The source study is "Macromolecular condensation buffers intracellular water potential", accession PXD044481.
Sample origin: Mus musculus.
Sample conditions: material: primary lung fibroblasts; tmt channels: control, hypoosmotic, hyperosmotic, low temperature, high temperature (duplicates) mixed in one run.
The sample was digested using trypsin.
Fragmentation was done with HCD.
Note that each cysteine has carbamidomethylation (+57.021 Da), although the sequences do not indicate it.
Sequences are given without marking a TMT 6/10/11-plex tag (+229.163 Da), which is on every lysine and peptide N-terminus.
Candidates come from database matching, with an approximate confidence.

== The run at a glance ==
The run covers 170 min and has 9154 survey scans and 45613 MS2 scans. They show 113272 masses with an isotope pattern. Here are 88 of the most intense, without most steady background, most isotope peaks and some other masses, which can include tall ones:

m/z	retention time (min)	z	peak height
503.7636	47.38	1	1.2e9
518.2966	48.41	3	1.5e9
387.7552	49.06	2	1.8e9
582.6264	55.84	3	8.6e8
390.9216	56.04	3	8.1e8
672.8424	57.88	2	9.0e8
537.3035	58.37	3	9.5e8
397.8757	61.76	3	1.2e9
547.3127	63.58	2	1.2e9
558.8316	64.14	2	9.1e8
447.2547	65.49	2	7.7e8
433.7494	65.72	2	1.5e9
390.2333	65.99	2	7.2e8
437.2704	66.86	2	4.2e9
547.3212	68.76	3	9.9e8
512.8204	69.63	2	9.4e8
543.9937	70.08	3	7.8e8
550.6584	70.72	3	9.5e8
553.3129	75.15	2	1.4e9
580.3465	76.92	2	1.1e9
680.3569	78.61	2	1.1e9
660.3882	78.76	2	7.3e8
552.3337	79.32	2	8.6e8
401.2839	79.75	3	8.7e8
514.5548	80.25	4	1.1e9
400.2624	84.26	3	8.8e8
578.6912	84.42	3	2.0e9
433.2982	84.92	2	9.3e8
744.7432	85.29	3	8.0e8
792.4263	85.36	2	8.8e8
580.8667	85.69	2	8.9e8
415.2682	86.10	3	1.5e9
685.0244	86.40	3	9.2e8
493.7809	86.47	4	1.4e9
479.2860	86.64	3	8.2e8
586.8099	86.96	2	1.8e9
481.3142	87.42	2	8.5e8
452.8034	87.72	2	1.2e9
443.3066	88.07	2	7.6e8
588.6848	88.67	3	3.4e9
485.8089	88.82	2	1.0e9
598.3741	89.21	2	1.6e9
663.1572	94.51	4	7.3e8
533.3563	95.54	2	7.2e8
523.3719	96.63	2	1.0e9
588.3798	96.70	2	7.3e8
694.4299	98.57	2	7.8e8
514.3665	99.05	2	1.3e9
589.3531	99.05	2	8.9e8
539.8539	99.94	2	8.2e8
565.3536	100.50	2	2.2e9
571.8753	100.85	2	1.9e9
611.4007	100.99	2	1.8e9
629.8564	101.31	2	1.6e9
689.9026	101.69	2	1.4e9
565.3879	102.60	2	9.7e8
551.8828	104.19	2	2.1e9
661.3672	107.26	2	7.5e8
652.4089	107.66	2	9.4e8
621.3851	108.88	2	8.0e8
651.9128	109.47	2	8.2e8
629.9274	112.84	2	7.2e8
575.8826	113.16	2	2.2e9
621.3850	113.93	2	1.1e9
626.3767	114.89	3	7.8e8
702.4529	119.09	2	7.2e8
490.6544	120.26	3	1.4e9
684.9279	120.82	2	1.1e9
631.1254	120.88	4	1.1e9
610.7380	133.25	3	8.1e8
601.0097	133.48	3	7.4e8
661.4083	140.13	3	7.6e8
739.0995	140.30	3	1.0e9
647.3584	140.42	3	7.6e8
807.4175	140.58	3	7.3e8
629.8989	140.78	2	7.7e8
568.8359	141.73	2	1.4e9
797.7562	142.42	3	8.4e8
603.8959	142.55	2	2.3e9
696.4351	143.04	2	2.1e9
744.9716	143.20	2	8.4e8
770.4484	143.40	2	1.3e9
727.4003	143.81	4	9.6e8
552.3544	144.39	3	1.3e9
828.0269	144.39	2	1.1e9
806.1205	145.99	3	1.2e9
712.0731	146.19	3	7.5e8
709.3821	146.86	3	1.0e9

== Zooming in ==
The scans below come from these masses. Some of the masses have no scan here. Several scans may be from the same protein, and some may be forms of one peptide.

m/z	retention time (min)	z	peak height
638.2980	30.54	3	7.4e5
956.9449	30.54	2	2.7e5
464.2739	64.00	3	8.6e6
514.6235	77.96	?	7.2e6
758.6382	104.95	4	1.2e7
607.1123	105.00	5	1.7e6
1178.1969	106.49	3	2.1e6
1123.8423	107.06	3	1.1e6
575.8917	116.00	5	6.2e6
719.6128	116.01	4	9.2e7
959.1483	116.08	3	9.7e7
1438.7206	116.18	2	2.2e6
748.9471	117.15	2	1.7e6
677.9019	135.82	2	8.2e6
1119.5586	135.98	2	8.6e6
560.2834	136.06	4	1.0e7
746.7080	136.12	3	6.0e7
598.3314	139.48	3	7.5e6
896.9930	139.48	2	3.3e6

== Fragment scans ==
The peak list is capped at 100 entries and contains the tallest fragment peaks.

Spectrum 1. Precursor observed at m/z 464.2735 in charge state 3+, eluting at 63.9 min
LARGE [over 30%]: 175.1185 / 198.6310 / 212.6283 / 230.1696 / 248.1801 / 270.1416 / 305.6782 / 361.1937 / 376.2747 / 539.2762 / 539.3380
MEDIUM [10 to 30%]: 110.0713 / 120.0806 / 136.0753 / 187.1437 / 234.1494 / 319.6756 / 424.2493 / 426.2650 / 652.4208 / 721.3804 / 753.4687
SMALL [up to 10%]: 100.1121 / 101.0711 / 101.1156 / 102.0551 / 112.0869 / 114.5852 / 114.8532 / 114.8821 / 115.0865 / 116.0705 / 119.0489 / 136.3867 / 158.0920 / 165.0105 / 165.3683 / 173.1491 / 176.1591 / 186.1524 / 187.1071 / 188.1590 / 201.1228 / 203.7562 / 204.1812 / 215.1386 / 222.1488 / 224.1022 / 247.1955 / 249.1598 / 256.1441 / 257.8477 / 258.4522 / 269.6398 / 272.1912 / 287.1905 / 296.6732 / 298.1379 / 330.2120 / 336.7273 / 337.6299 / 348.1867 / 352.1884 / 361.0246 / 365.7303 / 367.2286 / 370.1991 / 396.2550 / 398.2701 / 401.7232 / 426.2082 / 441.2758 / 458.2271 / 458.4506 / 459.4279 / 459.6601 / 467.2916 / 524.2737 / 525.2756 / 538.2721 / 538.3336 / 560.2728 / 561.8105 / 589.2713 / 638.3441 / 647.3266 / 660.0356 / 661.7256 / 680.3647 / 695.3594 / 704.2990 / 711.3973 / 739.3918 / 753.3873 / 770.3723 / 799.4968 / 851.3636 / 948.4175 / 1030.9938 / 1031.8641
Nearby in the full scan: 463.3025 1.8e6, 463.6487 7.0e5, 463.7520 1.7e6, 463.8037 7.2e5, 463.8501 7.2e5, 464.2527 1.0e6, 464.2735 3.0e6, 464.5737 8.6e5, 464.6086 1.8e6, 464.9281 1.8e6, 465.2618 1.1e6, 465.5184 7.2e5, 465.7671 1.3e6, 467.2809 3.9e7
Proposed peptide: GHDVTIYK (99%)
From: V-type immunoglobulin domain-containing suppressor of T-cell activation (Vsir, Q9D659)
Assignments: 376.27 (y1 +K), 539.34 (y2 +Y), 652.42 (y3 +I), 753.47 (y4 +T), 287.19 (b1 +G), 424.25 (b2 +H), 212.63 (b2++), 539.28 (b3 +D), 270.14 (b3++), 638.34 (b4 +V), 319.68 (b4++), 739.39 (b5 +T), 370.20 (b5++), 721.38 (b5-H2O), 361.19 (b5-H2O++), 396.26 (a2), 711.40 (a5), 187.14 (internal-TI-CO), 201.12 (internal-VT), 215.14 (internal-TI), 110.07 (Imm-H), 136.08 (Imm-Y), 230.17 (intact tag)

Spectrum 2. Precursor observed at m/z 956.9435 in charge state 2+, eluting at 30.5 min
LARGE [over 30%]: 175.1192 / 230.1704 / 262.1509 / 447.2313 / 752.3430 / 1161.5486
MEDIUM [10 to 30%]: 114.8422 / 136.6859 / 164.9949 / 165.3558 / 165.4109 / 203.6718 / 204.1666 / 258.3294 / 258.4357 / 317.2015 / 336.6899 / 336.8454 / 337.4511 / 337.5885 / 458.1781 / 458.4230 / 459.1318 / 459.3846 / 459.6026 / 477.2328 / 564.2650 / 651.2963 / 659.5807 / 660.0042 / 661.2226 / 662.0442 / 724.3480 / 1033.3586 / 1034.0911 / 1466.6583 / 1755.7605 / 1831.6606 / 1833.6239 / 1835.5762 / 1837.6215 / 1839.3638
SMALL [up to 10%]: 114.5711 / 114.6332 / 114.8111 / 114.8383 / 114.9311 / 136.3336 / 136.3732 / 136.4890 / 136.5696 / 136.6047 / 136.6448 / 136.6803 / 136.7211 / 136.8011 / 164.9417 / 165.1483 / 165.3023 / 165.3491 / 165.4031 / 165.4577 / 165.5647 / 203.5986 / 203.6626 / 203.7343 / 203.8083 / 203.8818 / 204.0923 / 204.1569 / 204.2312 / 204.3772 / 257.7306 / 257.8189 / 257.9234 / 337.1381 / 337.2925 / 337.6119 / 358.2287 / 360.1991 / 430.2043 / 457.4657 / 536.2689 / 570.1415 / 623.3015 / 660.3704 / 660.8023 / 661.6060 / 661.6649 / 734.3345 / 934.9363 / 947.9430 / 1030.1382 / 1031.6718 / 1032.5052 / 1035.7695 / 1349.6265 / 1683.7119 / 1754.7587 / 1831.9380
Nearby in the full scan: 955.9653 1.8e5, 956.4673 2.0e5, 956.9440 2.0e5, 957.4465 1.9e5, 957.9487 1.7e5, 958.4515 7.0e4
Proposed peptide: SCSSTPSSGATVDSGQR (99%)
From: [F-actin]-monooxygenase MICAL3 (Mical3, Q8CJ19)
Assignments: 175.12 (y1 +R), 360.20 (y3 +GQ), 447.23 (y4 +S), 1161.55 (y12), 1349.63 (y14 +ST), 317.20 (b1 +S), 477.23 (b2 +C), 564.27 (b3 +S), 651.30 (b4 +S), 752.34 (b5 +T), 1466.66 (b13), 430.20 (y4-NH3), 734.33 (b5-H2O), 536.27 (a3), 623.30 (a4), 724.35 (a5), 947.94 (precursor-H2O++), 230.17 (intact tag)

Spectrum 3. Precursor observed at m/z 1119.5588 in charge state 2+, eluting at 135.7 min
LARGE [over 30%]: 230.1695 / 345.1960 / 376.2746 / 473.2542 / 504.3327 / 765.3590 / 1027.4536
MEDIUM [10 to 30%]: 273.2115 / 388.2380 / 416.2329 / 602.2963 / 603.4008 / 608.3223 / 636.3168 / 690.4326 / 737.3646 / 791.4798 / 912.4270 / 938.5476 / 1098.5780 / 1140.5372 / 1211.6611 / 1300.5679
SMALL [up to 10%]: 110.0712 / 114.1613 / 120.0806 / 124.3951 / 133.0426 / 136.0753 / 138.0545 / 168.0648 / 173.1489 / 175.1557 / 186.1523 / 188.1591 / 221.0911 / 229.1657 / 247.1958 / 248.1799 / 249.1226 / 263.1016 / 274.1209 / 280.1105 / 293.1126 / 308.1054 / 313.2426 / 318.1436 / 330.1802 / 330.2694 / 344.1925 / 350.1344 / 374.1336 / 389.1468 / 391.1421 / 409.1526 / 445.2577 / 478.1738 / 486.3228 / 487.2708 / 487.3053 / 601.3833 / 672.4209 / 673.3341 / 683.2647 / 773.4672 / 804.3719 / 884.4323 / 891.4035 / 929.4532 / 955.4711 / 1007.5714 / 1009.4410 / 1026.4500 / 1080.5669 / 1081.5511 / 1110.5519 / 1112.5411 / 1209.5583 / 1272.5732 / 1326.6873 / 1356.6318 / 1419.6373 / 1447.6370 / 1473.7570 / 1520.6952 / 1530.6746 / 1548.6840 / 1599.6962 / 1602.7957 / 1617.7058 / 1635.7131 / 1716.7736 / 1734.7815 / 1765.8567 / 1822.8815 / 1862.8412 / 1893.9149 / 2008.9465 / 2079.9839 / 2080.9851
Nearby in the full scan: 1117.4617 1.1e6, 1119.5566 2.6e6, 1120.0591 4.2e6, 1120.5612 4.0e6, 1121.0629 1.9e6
Proposed peptide: DAGYEFDICFTSVQK (99%)
From: Phosphoglycerate mutase 1 (Pgam1, Q9DBJ1)
Assignments: 376.27 (y1 +K), 504.33 (y2 +Q), 603.40 (y3 +V), 690.43 (y4 +S), 791.48 (y5 +T), 938.55 (y6 +F), 1098.58 (y7 +C), 1211.66 (y8 +I), 1326.69 (y9 +D), 1473.76 (y10 +F), 1602.80 (y11 +E), 1765.86 (y12 +Y), 1822.88 (y13 +G), 1893.91 (y14 +A), 345.20 (b1 +D), 416.23 (b2 +A), 473.25 (b3 +G), 636.32 (b4 +Y), 765.36 (b5 +E), 912.43 (b6 +F), 1027.45 (b7 +D), 1140.54 (b8 +I), 1300.57 (b9 +C), 1447.64 (b10 +F), 1548.68 (b11 +T), 1635.71 (b12 +S), 1734.78 (b13 +V), 1862.84 (b14 +Q), 486.32 (y2-H2O), 487.31 (y2-NH3), 672.42 (y4-H2O), 773.47 (y5-H2O), 1080.57 (y7-H2O), 1081.55 (y7-NH3), 1009.44 (b7-H2O), 1530.67 (b11-H2O), 1617.71 (b12-H2O), 1716.77 (b13-H2O), 388.24 (a2), 445.26 (a3), 608.32 (a4), 737.36 (a5), 884.43 (a6), 1112.54 (a8), 1272.57 (a9), 1419.64 (a10), 1520.70 (a11), 1110.55 (precursor-H2O++), 221.09 (internal-GY), 249.12 (internal-FT), 263.10 (internal-FD), 274.12 (internal-IC), 280.11 (internal-CF-CO), 293.11 (internal-YE), 308.11 (internal-CF), 350.13 (internal-GYE), 389.15 (internal-DIC), 391.14 (internal-CFT-H2O), 409.15 (internal-CFT), 120.08 (Imm-F), 133.04 (Imm-C(cam)), 136.08 (Imm-Y), 230.17 (intact tag)

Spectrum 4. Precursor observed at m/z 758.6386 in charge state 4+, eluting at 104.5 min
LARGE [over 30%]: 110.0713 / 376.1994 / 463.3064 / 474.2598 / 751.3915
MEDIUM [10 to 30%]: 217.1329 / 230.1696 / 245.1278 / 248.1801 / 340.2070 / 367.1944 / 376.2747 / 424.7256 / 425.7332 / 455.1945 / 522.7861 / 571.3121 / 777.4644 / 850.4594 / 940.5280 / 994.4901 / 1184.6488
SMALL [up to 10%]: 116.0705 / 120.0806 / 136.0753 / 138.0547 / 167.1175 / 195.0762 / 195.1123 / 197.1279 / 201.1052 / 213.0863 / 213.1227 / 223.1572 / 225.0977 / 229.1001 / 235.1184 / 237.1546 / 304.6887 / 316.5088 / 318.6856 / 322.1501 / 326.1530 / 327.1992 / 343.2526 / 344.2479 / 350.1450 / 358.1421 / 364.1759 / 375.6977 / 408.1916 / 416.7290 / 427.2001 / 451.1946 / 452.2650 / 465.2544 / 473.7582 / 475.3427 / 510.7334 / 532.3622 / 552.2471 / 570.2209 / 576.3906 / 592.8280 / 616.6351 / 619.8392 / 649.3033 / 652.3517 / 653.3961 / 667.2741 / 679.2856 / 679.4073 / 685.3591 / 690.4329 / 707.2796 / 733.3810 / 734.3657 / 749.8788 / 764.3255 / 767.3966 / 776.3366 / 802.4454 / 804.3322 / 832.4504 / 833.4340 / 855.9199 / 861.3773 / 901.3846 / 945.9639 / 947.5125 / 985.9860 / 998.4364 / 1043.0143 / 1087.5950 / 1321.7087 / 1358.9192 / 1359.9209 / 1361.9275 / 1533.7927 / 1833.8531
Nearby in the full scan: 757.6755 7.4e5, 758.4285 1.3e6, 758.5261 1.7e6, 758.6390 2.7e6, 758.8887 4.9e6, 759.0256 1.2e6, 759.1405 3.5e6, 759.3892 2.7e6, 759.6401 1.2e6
Proposed peptide: RSYDVPPPPMEPDHPFYSNISK (99%)
From: Phosphoglycerate mutase 1 (Pgam1, Q9DBJ1)
Assignments: 376.27 (y1 +K), 463.31 (y2 +S), 576.39 (y3 +I), 690.43 (y4 +N), 777.46 (y5 +S), 940.53 (y6 +Y), 1087.60 (y7 +F), 1184.65 (y8 +P), 592.83 (y8++), 1321.71 (y9 +H), 1533.79 (y11 +PD), 767.40 (y11++), 945.96 (y14++ +PME), 994.49 (y15++ +P), 1043.01 (y16++ +P), 237.15 (b2++ +RS), 318.69 (b3++ +Y), 751.39 (b4 +D), 376.20 (b4++), 850.46 (b5 +V), 425.73 (b5++), 947.51 (b6 +P), 474.26 (b6++), 522.79 (b7++ +P), 571.31 (b8++ +P), 619.84 (b9++ +P), 685.36 (b10++ +M), 749.88 (b11++ +E), 855.92 (b13++ +PD), 616.64 (b14+++ +H), 652.35 (y9-H2O++), 985.99 (y15-NH3++), 733.38 (b4-H2O), 734.37 (b4-NH3), 367.19 (b4-H2O++), 832.45 (b5-H2O), 833.43 (b5-NH3), 416.73 (b5-H2O++), 465.25 (b6-H2O++), 167.12 (internal-PP-CO), 195.11 (internal-PP), 197.13 (internal-VP), 201.11 (internal-PM-CO), 213.09 (internal-PD), 217.13 (internal-PF-CO), 229.10 (internal-PM), 235.12 (internal-HP), 245.13 (internal-PF), 326.15 (internal-PPM), 350.15 (internal-PDH), 358.14 (internal-PME), 408.19 (internal-PFY), 455.19 (internal-PPME), 552.25 (internal-PPPME), 570.22 (internal-PMEPD), 649.30 (internal-PPPPME), 667.27 (internal-PPMEPD), 707.28 (internal-PMEPDH), 110.07 (Imm-H), 120.08 (Imm-F), 136.08 (Imm-Y), 230.17 (intact tag)

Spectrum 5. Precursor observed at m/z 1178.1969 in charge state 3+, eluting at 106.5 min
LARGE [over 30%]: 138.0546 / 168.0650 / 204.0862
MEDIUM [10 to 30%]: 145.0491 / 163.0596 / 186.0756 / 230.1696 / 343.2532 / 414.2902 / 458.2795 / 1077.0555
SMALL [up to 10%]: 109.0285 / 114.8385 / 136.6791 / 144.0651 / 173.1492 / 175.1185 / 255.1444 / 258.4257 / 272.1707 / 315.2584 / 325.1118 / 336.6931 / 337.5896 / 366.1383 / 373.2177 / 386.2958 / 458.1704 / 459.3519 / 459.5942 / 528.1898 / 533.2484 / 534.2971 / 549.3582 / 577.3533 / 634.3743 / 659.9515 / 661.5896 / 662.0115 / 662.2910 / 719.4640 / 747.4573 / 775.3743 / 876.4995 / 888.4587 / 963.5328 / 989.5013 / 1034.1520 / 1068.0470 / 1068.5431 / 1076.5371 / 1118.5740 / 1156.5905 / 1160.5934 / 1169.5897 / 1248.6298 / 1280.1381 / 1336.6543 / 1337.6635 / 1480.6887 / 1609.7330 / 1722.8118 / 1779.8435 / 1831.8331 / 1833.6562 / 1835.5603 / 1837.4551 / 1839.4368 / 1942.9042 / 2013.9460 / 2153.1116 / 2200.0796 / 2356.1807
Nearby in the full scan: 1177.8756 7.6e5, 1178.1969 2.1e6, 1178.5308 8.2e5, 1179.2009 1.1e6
Proposed peptide: LAYGIESN(HexNAc2Hex6)STLLECTPR with an M+1 precursor (90%)
From: Semaphorin-3E (Sema3e, P70275)
Assignments: 175.12 (y1 +R), 272.17 (y2 +P), 373.22 (y3 +T), 533.25 (y4 +C), 662.29 (y5 +E), 775.37 (y6 +L), 888.46 (y7 +L), 989.50 (y8 +T), 1076.54 (y9 +S), 343.25 (b1 +L), 414.29 (b2 +A), 577.35 (b3 +Y), 634.37 (b4 +G), 747.46 (b5 +I), 876.50 (b6 +E), 963.53 (b7 +S), 255.14 (y2-NH3), 1248.63 (b10-NH3), 315.26 (a1), 386.30 (a2), 549.36 (a3), 719.46 (a5), 138.05 (HexNAc fragment), 144.07 (HexNAc fragment), 168.07 (HexNAc-2H2O), 186.08 (HexNAc-H2O), 204.09 (HexNAc), 366.14 (HexHexNAc), 528.19 (Hex2HexNAc), 1077.06 (Y0++), 1280.14 (Y2++), 2153.11 (Y0), 2356.18 (Y1), 230.17 (intact tag)

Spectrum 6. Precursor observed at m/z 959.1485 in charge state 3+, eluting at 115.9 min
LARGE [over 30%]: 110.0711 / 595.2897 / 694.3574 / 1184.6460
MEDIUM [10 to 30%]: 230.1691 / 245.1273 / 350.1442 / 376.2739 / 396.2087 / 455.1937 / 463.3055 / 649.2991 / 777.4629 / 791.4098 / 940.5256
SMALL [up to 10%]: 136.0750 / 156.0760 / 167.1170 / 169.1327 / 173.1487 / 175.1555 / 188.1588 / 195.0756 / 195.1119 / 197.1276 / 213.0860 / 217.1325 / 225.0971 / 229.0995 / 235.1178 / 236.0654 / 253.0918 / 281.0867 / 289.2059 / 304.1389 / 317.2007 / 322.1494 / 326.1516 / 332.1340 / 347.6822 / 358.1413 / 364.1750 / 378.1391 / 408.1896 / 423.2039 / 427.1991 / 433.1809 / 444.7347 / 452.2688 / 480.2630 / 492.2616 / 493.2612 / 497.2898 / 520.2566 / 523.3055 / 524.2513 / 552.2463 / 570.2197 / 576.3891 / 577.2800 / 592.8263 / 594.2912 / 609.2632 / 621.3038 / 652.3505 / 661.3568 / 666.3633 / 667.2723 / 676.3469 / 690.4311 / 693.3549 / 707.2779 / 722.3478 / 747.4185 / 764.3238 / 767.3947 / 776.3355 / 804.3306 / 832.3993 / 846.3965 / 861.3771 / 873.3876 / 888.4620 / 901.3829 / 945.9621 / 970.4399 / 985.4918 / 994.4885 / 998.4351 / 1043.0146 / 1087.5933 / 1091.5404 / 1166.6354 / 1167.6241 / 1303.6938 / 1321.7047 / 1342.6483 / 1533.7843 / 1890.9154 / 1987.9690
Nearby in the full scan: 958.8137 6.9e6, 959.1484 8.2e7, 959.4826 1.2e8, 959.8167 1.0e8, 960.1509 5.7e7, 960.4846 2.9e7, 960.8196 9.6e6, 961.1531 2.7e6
Relative to scan 4, the neutral mass is about 156.10 Da lighter. The peaks in common include that scan's y8, y8++, y9, y11, y11++, y14++, y15++ and y16++. Moved by the same mass: that scan's b4 to 595.29 (b3 here), b5 to 694.36 (b4 here), b6 to 791.41 (b5 here).
Proposed peptide: SYDVPPPPMEPDHPFYSNISK (99%)
From: Phosphoglycerate mutase 1 (Pgam1, Q9DBJ1)
Assignments: 376.27 (y1 +K), 463.31 (y2 +S), 576.39 (y3 +I), 690.43 (y4 +N), 777.46 (y5 +S), 940.53 (y6 +Y), 1087.59 (y7 +F), 1184.65 (y8 +P), 592.83 (y8++), 1321.70 (y9 +H), 661.36 (y9++), 1533.78 (y11 +PD), 767.39 (y11++), 1890.92 (y14 +PME), 945.96 (y14++), 1987.97 (y15 +P), 994.49 (y15++), 1043.01 (y16++ +P), 1091.54 (y17++ +P), 317.20 (b1 +S), 480.26 (b2 +Y), 595.29 (b3 +D), 694.36 (b4 +V), 791.41 (b5 +P), 888.46 (b6 +P), 1342.65 (b10), 846.40 (b13++ +PDH), 1166.64 (y8-H2O), 1167.62 (y8-NH3), 1303.69 (y9-H2O), 652.35 (y9-H2O++), 985.49 (y15-H2O++), 577.28 (b3-H2O), 676.35 (b4-H2O), 289.21 (a1), 452.27 (a2), 666.36 (a4), 167.12 (internal-PP-CO), 169.13 (internal-VP-CO), 195.11 (internal-PP), 197.13 (internal-VP), 213.09 (internal-PD), 217.13 (internal-PF-CO), 225.10 (internal-DH-CO), 229.10 (internal-PM), 235.12 (internal-HP), 245.13 (internal-PF), 253.09 (internal-DH), 326.15 (internal-PPM), 350.14 (internal-PDH), 358.14 (internal-PME), 408.19 (internal-PFY), 423.20 (internal-PPPM), 455.19 (internal-PPME), 520.26 (internal-PPPPM), 552.25 (internal-PPPME), 570.22 (internal-PMEPD), 609.26 (internal-PFYSN), 649.30 (internal-PPPPME), 667.27 (internal-PPMEPD), 707.28 (internal-PMEPDH), 722.35 (internal-PFYSNI), 110.07 (Imm-H), 136.08 (Imm-Y), 230.17 (intact tag)

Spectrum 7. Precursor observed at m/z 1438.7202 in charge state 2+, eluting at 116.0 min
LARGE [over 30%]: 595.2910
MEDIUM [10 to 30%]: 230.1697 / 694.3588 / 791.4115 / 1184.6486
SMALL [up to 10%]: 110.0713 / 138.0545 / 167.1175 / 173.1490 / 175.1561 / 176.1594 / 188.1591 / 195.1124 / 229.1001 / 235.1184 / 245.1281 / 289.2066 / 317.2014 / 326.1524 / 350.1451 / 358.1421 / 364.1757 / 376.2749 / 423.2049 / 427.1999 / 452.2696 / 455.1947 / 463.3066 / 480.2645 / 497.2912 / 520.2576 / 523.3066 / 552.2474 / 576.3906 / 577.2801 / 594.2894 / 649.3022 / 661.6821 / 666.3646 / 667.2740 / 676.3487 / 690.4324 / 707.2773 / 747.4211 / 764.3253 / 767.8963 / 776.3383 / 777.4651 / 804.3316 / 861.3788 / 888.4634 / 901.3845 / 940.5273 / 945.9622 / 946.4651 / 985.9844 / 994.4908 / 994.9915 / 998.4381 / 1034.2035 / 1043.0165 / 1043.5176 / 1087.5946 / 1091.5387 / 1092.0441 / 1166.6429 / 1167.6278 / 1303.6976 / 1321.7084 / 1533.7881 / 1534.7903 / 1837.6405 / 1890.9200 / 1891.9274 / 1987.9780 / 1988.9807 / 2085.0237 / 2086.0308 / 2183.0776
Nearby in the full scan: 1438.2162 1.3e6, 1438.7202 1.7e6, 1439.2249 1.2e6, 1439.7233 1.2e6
Proposed peptide: SYDVPPPPMEPDHPFYSNISK with an M+1 precursor (99%)
From: Phosphoglycerate mutase 1 (Pgam1, Q9DBJ1)
Assignments: 376.27 (y1 +K), 463.31 (y2 +S), 576.39 (y3 +I), 690.43 (y4 +N), 777.47 (y5 +S), 940.53 (y6 +Y), 1087.59 (y7 +F), 1184.65 (y8 +P), 1321.71 (y9 +H), 1533.79 (y11 +PD), 1890.92 (y14 +PME), 945.96 (y14++), 1987.98 (y15 +P), 994.49 (y15++), 2085.02 (y16 +P), 1043.02 (y16++), 1091.54 (y17++ +P), 317.20 (b1 +S), 480.26 (b2 +Y), 595.29 (b3 +D), 694.36 (b4 +V), 791.41 (b5 +P), 888.46 (b6 +P), 1166.64 (y8-H2O), 1167.63 (y8-NH3), 1303.70 (y9-H2O), 985.98 (y15-NH3++), 577.28 (b3-H2O), 676.35 (b4-H2O), 289.21 (a1), 452.27 (a2), 666.36 (a4), 167.12 (internal-PP-CO), 195.11 (internal-PP), 229.10 (internal-PM), 235.12 (internal-HP), 245.13 (internal-PF), 326.15 (internal-PPM), 350.15 (internal-PDH), 358.14 (internal-PME), 423.20 (internal-PPPM), 455.19 (internal-PPME), 520.26 (internal-PPPPM), 552.25 (internal-PPPME), 649.30 (internal-PPPPME), 667.27 (internal-PPMEPD), 707.28 (internal-PMEPDH), 110.07 (Imm-H), 230.17 (intact tag), 946.47 (y14++ isotope), 994.99 (y15++ isotope), 1043.52 (y16++ isotope), 1092.04 (y17++ isotope), 1534.79 (y11 isotope), 1891.93 (y14 isotope), 1988.98 (y15 isotope), 2086.03 (y16 isotope)

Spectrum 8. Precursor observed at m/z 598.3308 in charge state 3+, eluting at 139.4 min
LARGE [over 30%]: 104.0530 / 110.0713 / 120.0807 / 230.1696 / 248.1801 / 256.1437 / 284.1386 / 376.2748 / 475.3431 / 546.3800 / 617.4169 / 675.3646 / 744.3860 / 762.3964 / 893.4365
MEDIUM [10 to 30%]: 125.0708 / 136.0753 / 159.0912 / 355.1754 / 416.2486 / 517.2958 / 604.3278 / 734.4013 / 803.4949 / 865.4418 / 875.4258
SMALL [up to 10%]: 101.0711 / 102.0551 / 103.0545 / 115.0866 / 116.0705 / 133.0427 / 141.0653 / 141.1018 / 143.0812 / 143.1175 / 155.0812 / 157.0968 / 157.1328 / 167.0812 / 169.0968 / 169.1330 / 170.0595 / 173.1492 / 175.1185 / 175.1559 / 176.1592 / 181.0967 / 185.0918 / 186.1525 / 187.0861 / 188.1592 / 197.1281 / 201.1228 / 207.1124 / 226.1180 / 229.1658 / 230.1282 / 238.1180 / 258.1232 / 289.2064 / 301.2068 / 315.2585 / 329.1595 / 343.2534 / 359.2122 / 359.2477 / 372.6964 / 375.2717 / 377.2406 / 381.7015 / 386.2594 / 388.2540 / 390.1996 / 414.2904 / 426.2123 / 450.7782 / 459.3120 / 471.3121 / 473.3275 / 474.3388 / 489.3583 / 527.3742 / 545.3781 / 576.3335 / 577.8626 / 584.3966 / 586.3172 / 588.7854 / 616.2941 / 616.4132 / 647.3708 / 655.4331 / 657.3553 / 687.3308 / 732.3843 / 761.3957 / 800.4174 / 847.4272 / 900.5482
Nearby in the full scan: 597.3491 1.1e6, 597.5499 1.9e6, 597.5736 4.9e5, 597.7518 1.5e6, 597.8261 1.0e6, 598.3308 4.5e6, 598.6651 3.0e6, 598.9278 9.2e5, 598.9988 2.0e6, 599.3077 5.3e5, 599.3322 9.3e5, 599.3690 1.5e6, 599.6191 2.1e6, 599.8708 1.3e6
Proposed peptide: WTSASMPWAAVK (99%)
From: Isoaspartyl peptidase/L-asparaginase (Asrgl1, Q8C0M9)
Assignments: 376.27 (y1 +K), 475.34 (y2 +V), 546.38 (y3 +A), 617.42 (y4 +A), 803.49 (y5 +W), 900.55 (y6 +P), 450.78 (y6++), 416.25 (b1 +W), 517.30 (b2 +T), 604.33 (b3 +S), 675.36 (b4 +A), 762.40 (b5 +S), 893.44 (b6 +M), 359.25 (y1-NH3), 586.32 (b3-H2O), 657.36 (b4-H2O), 744.39 (b5-H2O), 875.43 (b6-H2O), 388.25 (a1), 576.33 (a3), 647.37 (a4), 734.40 (a5), 865.44 (a6), 115.09 (internal-AA-CO), 143.08 (internal-AA), 230.13 (internal-WA-CO), 256.14 (internal-PW-CO), 258.12 (internal-WA), 284.14 (internal-PW), 329.16 (internal-WAA), 355.18 (internal-PWA), 426.21 (internal-PWAA), 104.05 (Imm-M), 159.09 (Imm-W), 230.17 (intact tag)

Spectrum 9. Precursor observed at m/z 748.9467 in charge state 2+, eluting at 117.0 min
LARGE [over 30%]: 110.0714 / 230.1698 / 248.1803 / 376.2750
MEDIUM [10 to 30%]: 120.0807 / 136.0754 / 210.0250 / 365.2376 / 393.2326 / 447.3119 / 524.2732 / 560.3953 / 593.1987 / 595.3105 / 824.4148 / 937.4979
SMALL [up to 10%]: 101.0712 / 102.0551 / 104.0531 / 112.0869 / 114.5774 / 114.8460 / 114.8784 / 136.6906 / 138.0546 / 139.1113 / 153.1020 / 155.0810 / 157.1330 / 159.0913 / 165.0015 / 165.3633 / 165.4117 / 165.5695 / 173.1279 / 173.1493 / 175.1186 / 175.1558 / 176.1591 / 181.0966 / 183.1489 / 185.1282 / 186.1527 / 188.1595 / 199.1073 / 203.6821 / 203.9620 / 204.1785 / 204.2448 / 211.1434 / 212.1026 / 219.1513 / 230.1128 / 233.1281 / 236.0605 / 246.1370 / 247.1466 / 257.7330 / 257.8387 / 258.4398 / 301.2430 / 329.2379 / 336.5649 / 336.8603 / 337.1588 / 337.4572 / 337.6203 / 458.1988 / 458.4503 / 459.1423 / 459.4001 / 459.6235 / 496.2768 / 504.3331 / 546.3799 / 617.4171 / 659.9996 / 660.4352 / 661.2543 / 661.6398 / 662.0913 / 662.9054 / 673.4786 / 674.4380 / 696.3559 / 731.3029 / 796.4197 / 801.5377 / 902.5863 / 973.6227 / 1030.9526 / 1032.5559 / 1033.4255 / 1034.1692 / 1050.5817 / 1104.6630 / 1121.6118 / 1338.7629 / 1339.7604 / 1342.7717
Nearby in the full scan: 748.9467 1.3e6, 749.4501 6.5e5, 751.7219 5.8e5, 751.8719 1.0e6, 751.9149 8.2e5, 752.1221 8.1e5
Proposed peptide: YMATQLLAK (99%)
From: [F-actin]-monooxygenase MICAL3 (Mical3, Q8CJ19)
Assignments: 376.28 (y1 +K), 447.31 (y2 +A), 560.40 (y3 +L), 673.48 (y4 +L), 801.54 (y5 +Q), 902.59 (y6 +T), 973.62 (y7 +A), 1104.66 (y8 +M), 393.23 (b1 +Y), 524.27 (b2 +M), 595.31 (b3 +A), 696.36 (b4 +T), 824.41 (b5 +Q), 937.50 (b6 +L), 1050.58 (b7 +L), 1121.61 (b8 +A), 365.24 (a1), 496.28 (a2), 796.42 (a5), 101.07 (Imm-Q), 104.05 (Imm-M), 136.08 (Imm-Y), 230.17 (intact tag)

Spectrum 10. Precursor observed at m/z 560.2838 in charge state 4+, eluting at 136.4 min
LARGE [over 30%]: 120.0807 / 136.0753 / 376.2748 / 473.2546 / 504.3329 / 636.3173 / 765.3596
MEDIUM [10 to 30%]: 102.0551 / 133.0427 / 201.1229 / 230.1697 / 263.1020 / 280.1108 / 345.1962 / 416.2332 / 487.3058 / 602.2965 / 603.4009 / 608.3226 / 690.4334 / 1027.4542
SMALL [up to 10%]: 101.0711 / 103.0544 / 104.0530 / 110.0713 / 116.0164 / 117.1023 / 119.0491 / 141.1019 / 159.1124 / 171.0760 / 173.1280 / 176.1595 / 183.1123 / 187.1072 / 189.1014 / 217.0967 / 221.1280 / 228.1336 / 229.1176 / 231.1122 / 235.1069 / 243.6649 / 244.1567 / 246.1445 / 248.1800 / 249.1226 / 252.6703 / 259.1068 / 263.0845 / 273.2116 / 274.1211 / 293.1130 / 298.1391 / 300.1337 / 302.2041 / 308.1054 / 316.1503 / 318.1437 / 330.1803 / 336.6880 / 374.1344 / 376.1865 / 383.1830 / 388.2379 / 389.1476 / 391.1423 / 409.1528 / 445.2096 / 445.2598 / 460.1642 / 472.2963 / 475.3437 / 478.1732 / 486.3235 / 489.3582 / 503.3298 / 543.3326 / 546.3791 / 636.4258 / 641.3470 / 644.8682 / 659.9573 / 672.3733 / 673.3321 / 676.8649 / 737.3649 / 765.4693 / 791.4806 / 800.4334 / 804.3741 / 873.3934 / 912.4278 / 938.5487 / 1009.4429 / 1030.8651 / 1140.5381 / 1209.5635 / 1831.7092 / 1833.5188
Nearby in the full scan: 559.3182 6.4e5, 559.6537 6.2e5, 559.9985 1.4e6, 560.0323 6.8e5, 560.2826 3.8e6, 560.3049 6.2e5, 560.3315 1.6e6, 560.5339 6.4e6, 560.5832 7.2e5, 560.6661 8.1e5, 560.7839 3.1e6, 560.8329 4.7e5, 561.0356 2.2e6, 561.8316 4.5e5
Same neutral mass as scan 3, at another charge. Recurring here: that scan's b7, b8, y1, y2, y3, y4, y5 and y6.
Proposed peptide: DAGYEFDICFTSVQK (99%)
From: Phosphoglycerate mutase 1 (Pgam1, Q9DBJ1)
Assignments: 376.27 (y1 +K), 504.33 (y2 +Q), 252.67 (y2++), 603.40 (y3 +V), 302.20 (y3++), 690.43 (y4 +S), 791.48 (y5 +T), 938.55 (y6 +F), 345.20 (b1 +D), 416.23 (b2 +A), 473.25 (b3 +G), 636.32 (b4 +Y), 765.36 (b5 +E), 912.43 (b6 +F), 1027.45 (b7 +D), 1140.54 (b8 +I), 486.32 (y2-H2O), 487.31 (y2-NH3), 244.16 (y2-NH3++), 1009.44 (b7-H2O), 388.24 (a2), 445.26 (a3), 608.32 (a4), 737.36 (a5), 159.11 (internal-SV-CO), 187.11 (internal-SV), 201.12 (internal-DI-CO), 221.13 (internal-FT-CO), 228.13 (internal-VQ), 229.12 (internal-DI), 231.11 (internal-FT-H2O), 235.11 (internal-FD-CO), 249.12 (internal-FT), 263.10 (internal-FD), 274.12 (internal-IC), 280.11 (internal-CF-CO), 293.11 (internal-YE), 308.11 (internal-CF), 376.19 (internal-FDI), 389.15 (internal-DIC), 391.14 (internal-CFT-H2O), 409.15 (internal-CFT), 101.07 (Imm-Q), 102.06 (Imm-E), 120.08 (Imm-F), 133.04 (Imm-C(cam)), 136.08 (Imm-Y), 230.17 (intact tag)

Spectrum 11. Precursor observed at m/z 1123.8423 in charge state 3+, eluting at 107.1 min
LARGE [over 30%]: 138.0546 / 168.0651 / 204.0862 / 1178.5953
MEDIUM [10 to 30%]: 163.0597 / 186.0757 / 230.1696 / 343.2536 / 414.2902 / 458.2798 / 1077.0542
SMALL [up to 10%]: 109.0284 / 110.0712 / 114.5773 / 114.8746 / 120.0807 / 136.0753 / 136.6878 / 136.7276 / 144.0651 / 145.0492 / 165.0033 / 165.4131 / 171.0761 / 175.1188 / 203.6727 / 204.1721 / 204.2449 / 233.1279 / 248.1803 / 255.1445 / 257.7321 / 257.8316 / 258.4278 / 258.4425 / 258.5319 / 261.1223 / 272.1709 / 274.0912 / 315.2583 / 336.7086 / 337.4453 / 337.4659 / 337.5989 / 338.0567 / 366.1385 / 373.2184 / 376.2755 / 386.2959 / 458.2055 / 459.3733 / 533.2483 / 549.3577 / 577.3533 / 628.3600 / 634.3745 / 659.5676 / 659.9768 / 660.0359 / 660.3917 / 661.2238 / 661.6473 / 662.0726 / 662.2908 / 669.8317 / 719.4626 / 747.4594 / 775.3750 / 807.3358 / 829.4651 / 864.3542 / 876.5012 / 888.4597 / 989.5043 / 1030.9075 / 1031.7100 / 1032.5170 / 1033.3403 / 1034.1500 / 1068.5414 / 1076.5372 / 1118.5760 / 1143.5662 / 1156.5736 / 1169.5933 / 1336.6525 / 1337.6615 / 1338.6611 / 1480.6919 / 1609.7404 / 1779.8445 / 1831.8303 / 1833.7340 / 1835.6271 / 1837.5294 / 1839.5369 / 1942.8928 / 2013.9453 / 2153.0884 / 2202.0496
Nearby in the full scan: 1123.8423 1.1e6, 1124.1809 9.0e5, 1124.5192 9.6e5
Proposed peptide: LAYGIESN(HexNAc2Hex5)STLLECTPR (90%)
From: Semaphorin-3E (Sema3e, P70275)
Assignments: 175.12 (y1 +R), 272.17 (y2 +P), 373.22 (y3 +T), 533.25 (y4 +C), 662.29 (y5 +E), 775.38 (y6 +L), 888.46 (y7 +L), 989.50 (y8 +T), 1076.54 (y9 +S), 343.25 (b1 +L), 414.29 (b2 +A), 577.35 (b3 +Y), 634.37 (b4 +G), 747.46 (b5 +I), 876.50 (b6 +E), 255.14 (y2-NH3), 315.26 (a1), 386.30 (a2), 549.36 (a3), 719.46 (a5), 138.05 (HexNAc fragment), 144.07 (HexNAc fragment), 168.07 (HexNAc-2H2O), 186.08 (HexNAc-H2O), 204.09 (HexNAc), 366.14 (HexHexNAc), 1077.05 (Y0++), 1178.60 (Y1++), 2153.09 (Y0), 136.08 (Imm-Y), 230.17 (intact tag)

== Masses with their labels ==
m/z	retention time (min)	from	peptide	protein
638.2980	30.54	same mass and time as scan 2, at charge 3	SCSSTPSSGATVDSGQR	Mical3
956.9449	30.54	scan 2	SCSSTPSSGATVDSGQR	Mical3
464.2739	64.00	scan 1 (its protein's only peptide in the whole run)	GHDVTIYK	Vsir (rests on one peptide)
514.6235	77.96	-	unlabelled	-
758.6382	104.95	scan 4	RSYDVPPPPMEPDHPFYSNISK	Pgam1
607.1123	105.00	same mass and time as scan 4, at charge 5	RSYDVPPPPMEPDHPFYSNISK	Pgam1
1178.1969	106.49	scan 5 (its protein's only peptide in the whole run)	LAYGIESN(HexNAc2Hex6)STLLECTPR with an M+1 precursor	Sema3e (rests on one peptide)
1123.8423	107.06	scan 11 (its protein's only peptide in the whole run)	LAYGIESN(HexNAc2Hex5)STLLECTPR	Sema3e (rests on one peptide)
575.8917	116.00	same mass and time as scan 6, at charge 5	SYDVPPPPMEPDHPFYSNISK	Pgam1
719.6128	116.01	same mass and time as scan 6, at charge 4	SYDVPPPPMEPDHPFYSNISK	Pgam1
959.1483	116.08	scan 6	SYDVPPPPMEPDHPFYSNISK	Pgam1
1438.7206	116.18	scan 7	SYDVPPPPMEPDHPFYSNISK with an M+1 precursor	Pgam1
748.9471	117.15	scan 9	YMATQLLAK	Mical3
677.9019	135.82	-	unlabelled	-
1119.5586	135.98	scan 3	DAGYEFDICFTSVQK	Pgam1
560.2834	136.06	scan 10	DAGYEFDICFTSVQK	Pgam1
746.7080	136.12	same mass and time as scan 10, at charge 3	DAGYEFDICFTSVQK	Pgam1
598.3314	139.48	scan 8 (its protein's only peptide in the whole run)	WTSASMPWAAVK	Asrgl1 (rests on one peptide)
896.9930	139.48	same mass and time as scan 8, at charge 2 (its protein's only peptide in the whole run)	WTSASMPWAAVK	Asrgl1 (rests on one peptide)

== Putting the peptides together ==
- Scans 2 and 9: 2 peptides of [F-actin]-monooxygenase MICAL3 (Mical3, Q8CJ19). These scans cover residues 724-732 and 1750-1766 of its 1993 residues.
- Scans 3, 4, 6, 7 and 10: 3 peptides of Phosphoglycerate mutase 1 (Pgam1, Q9DBJ1). These scans cover residues 47-61 and 117-138 of its 254 residues.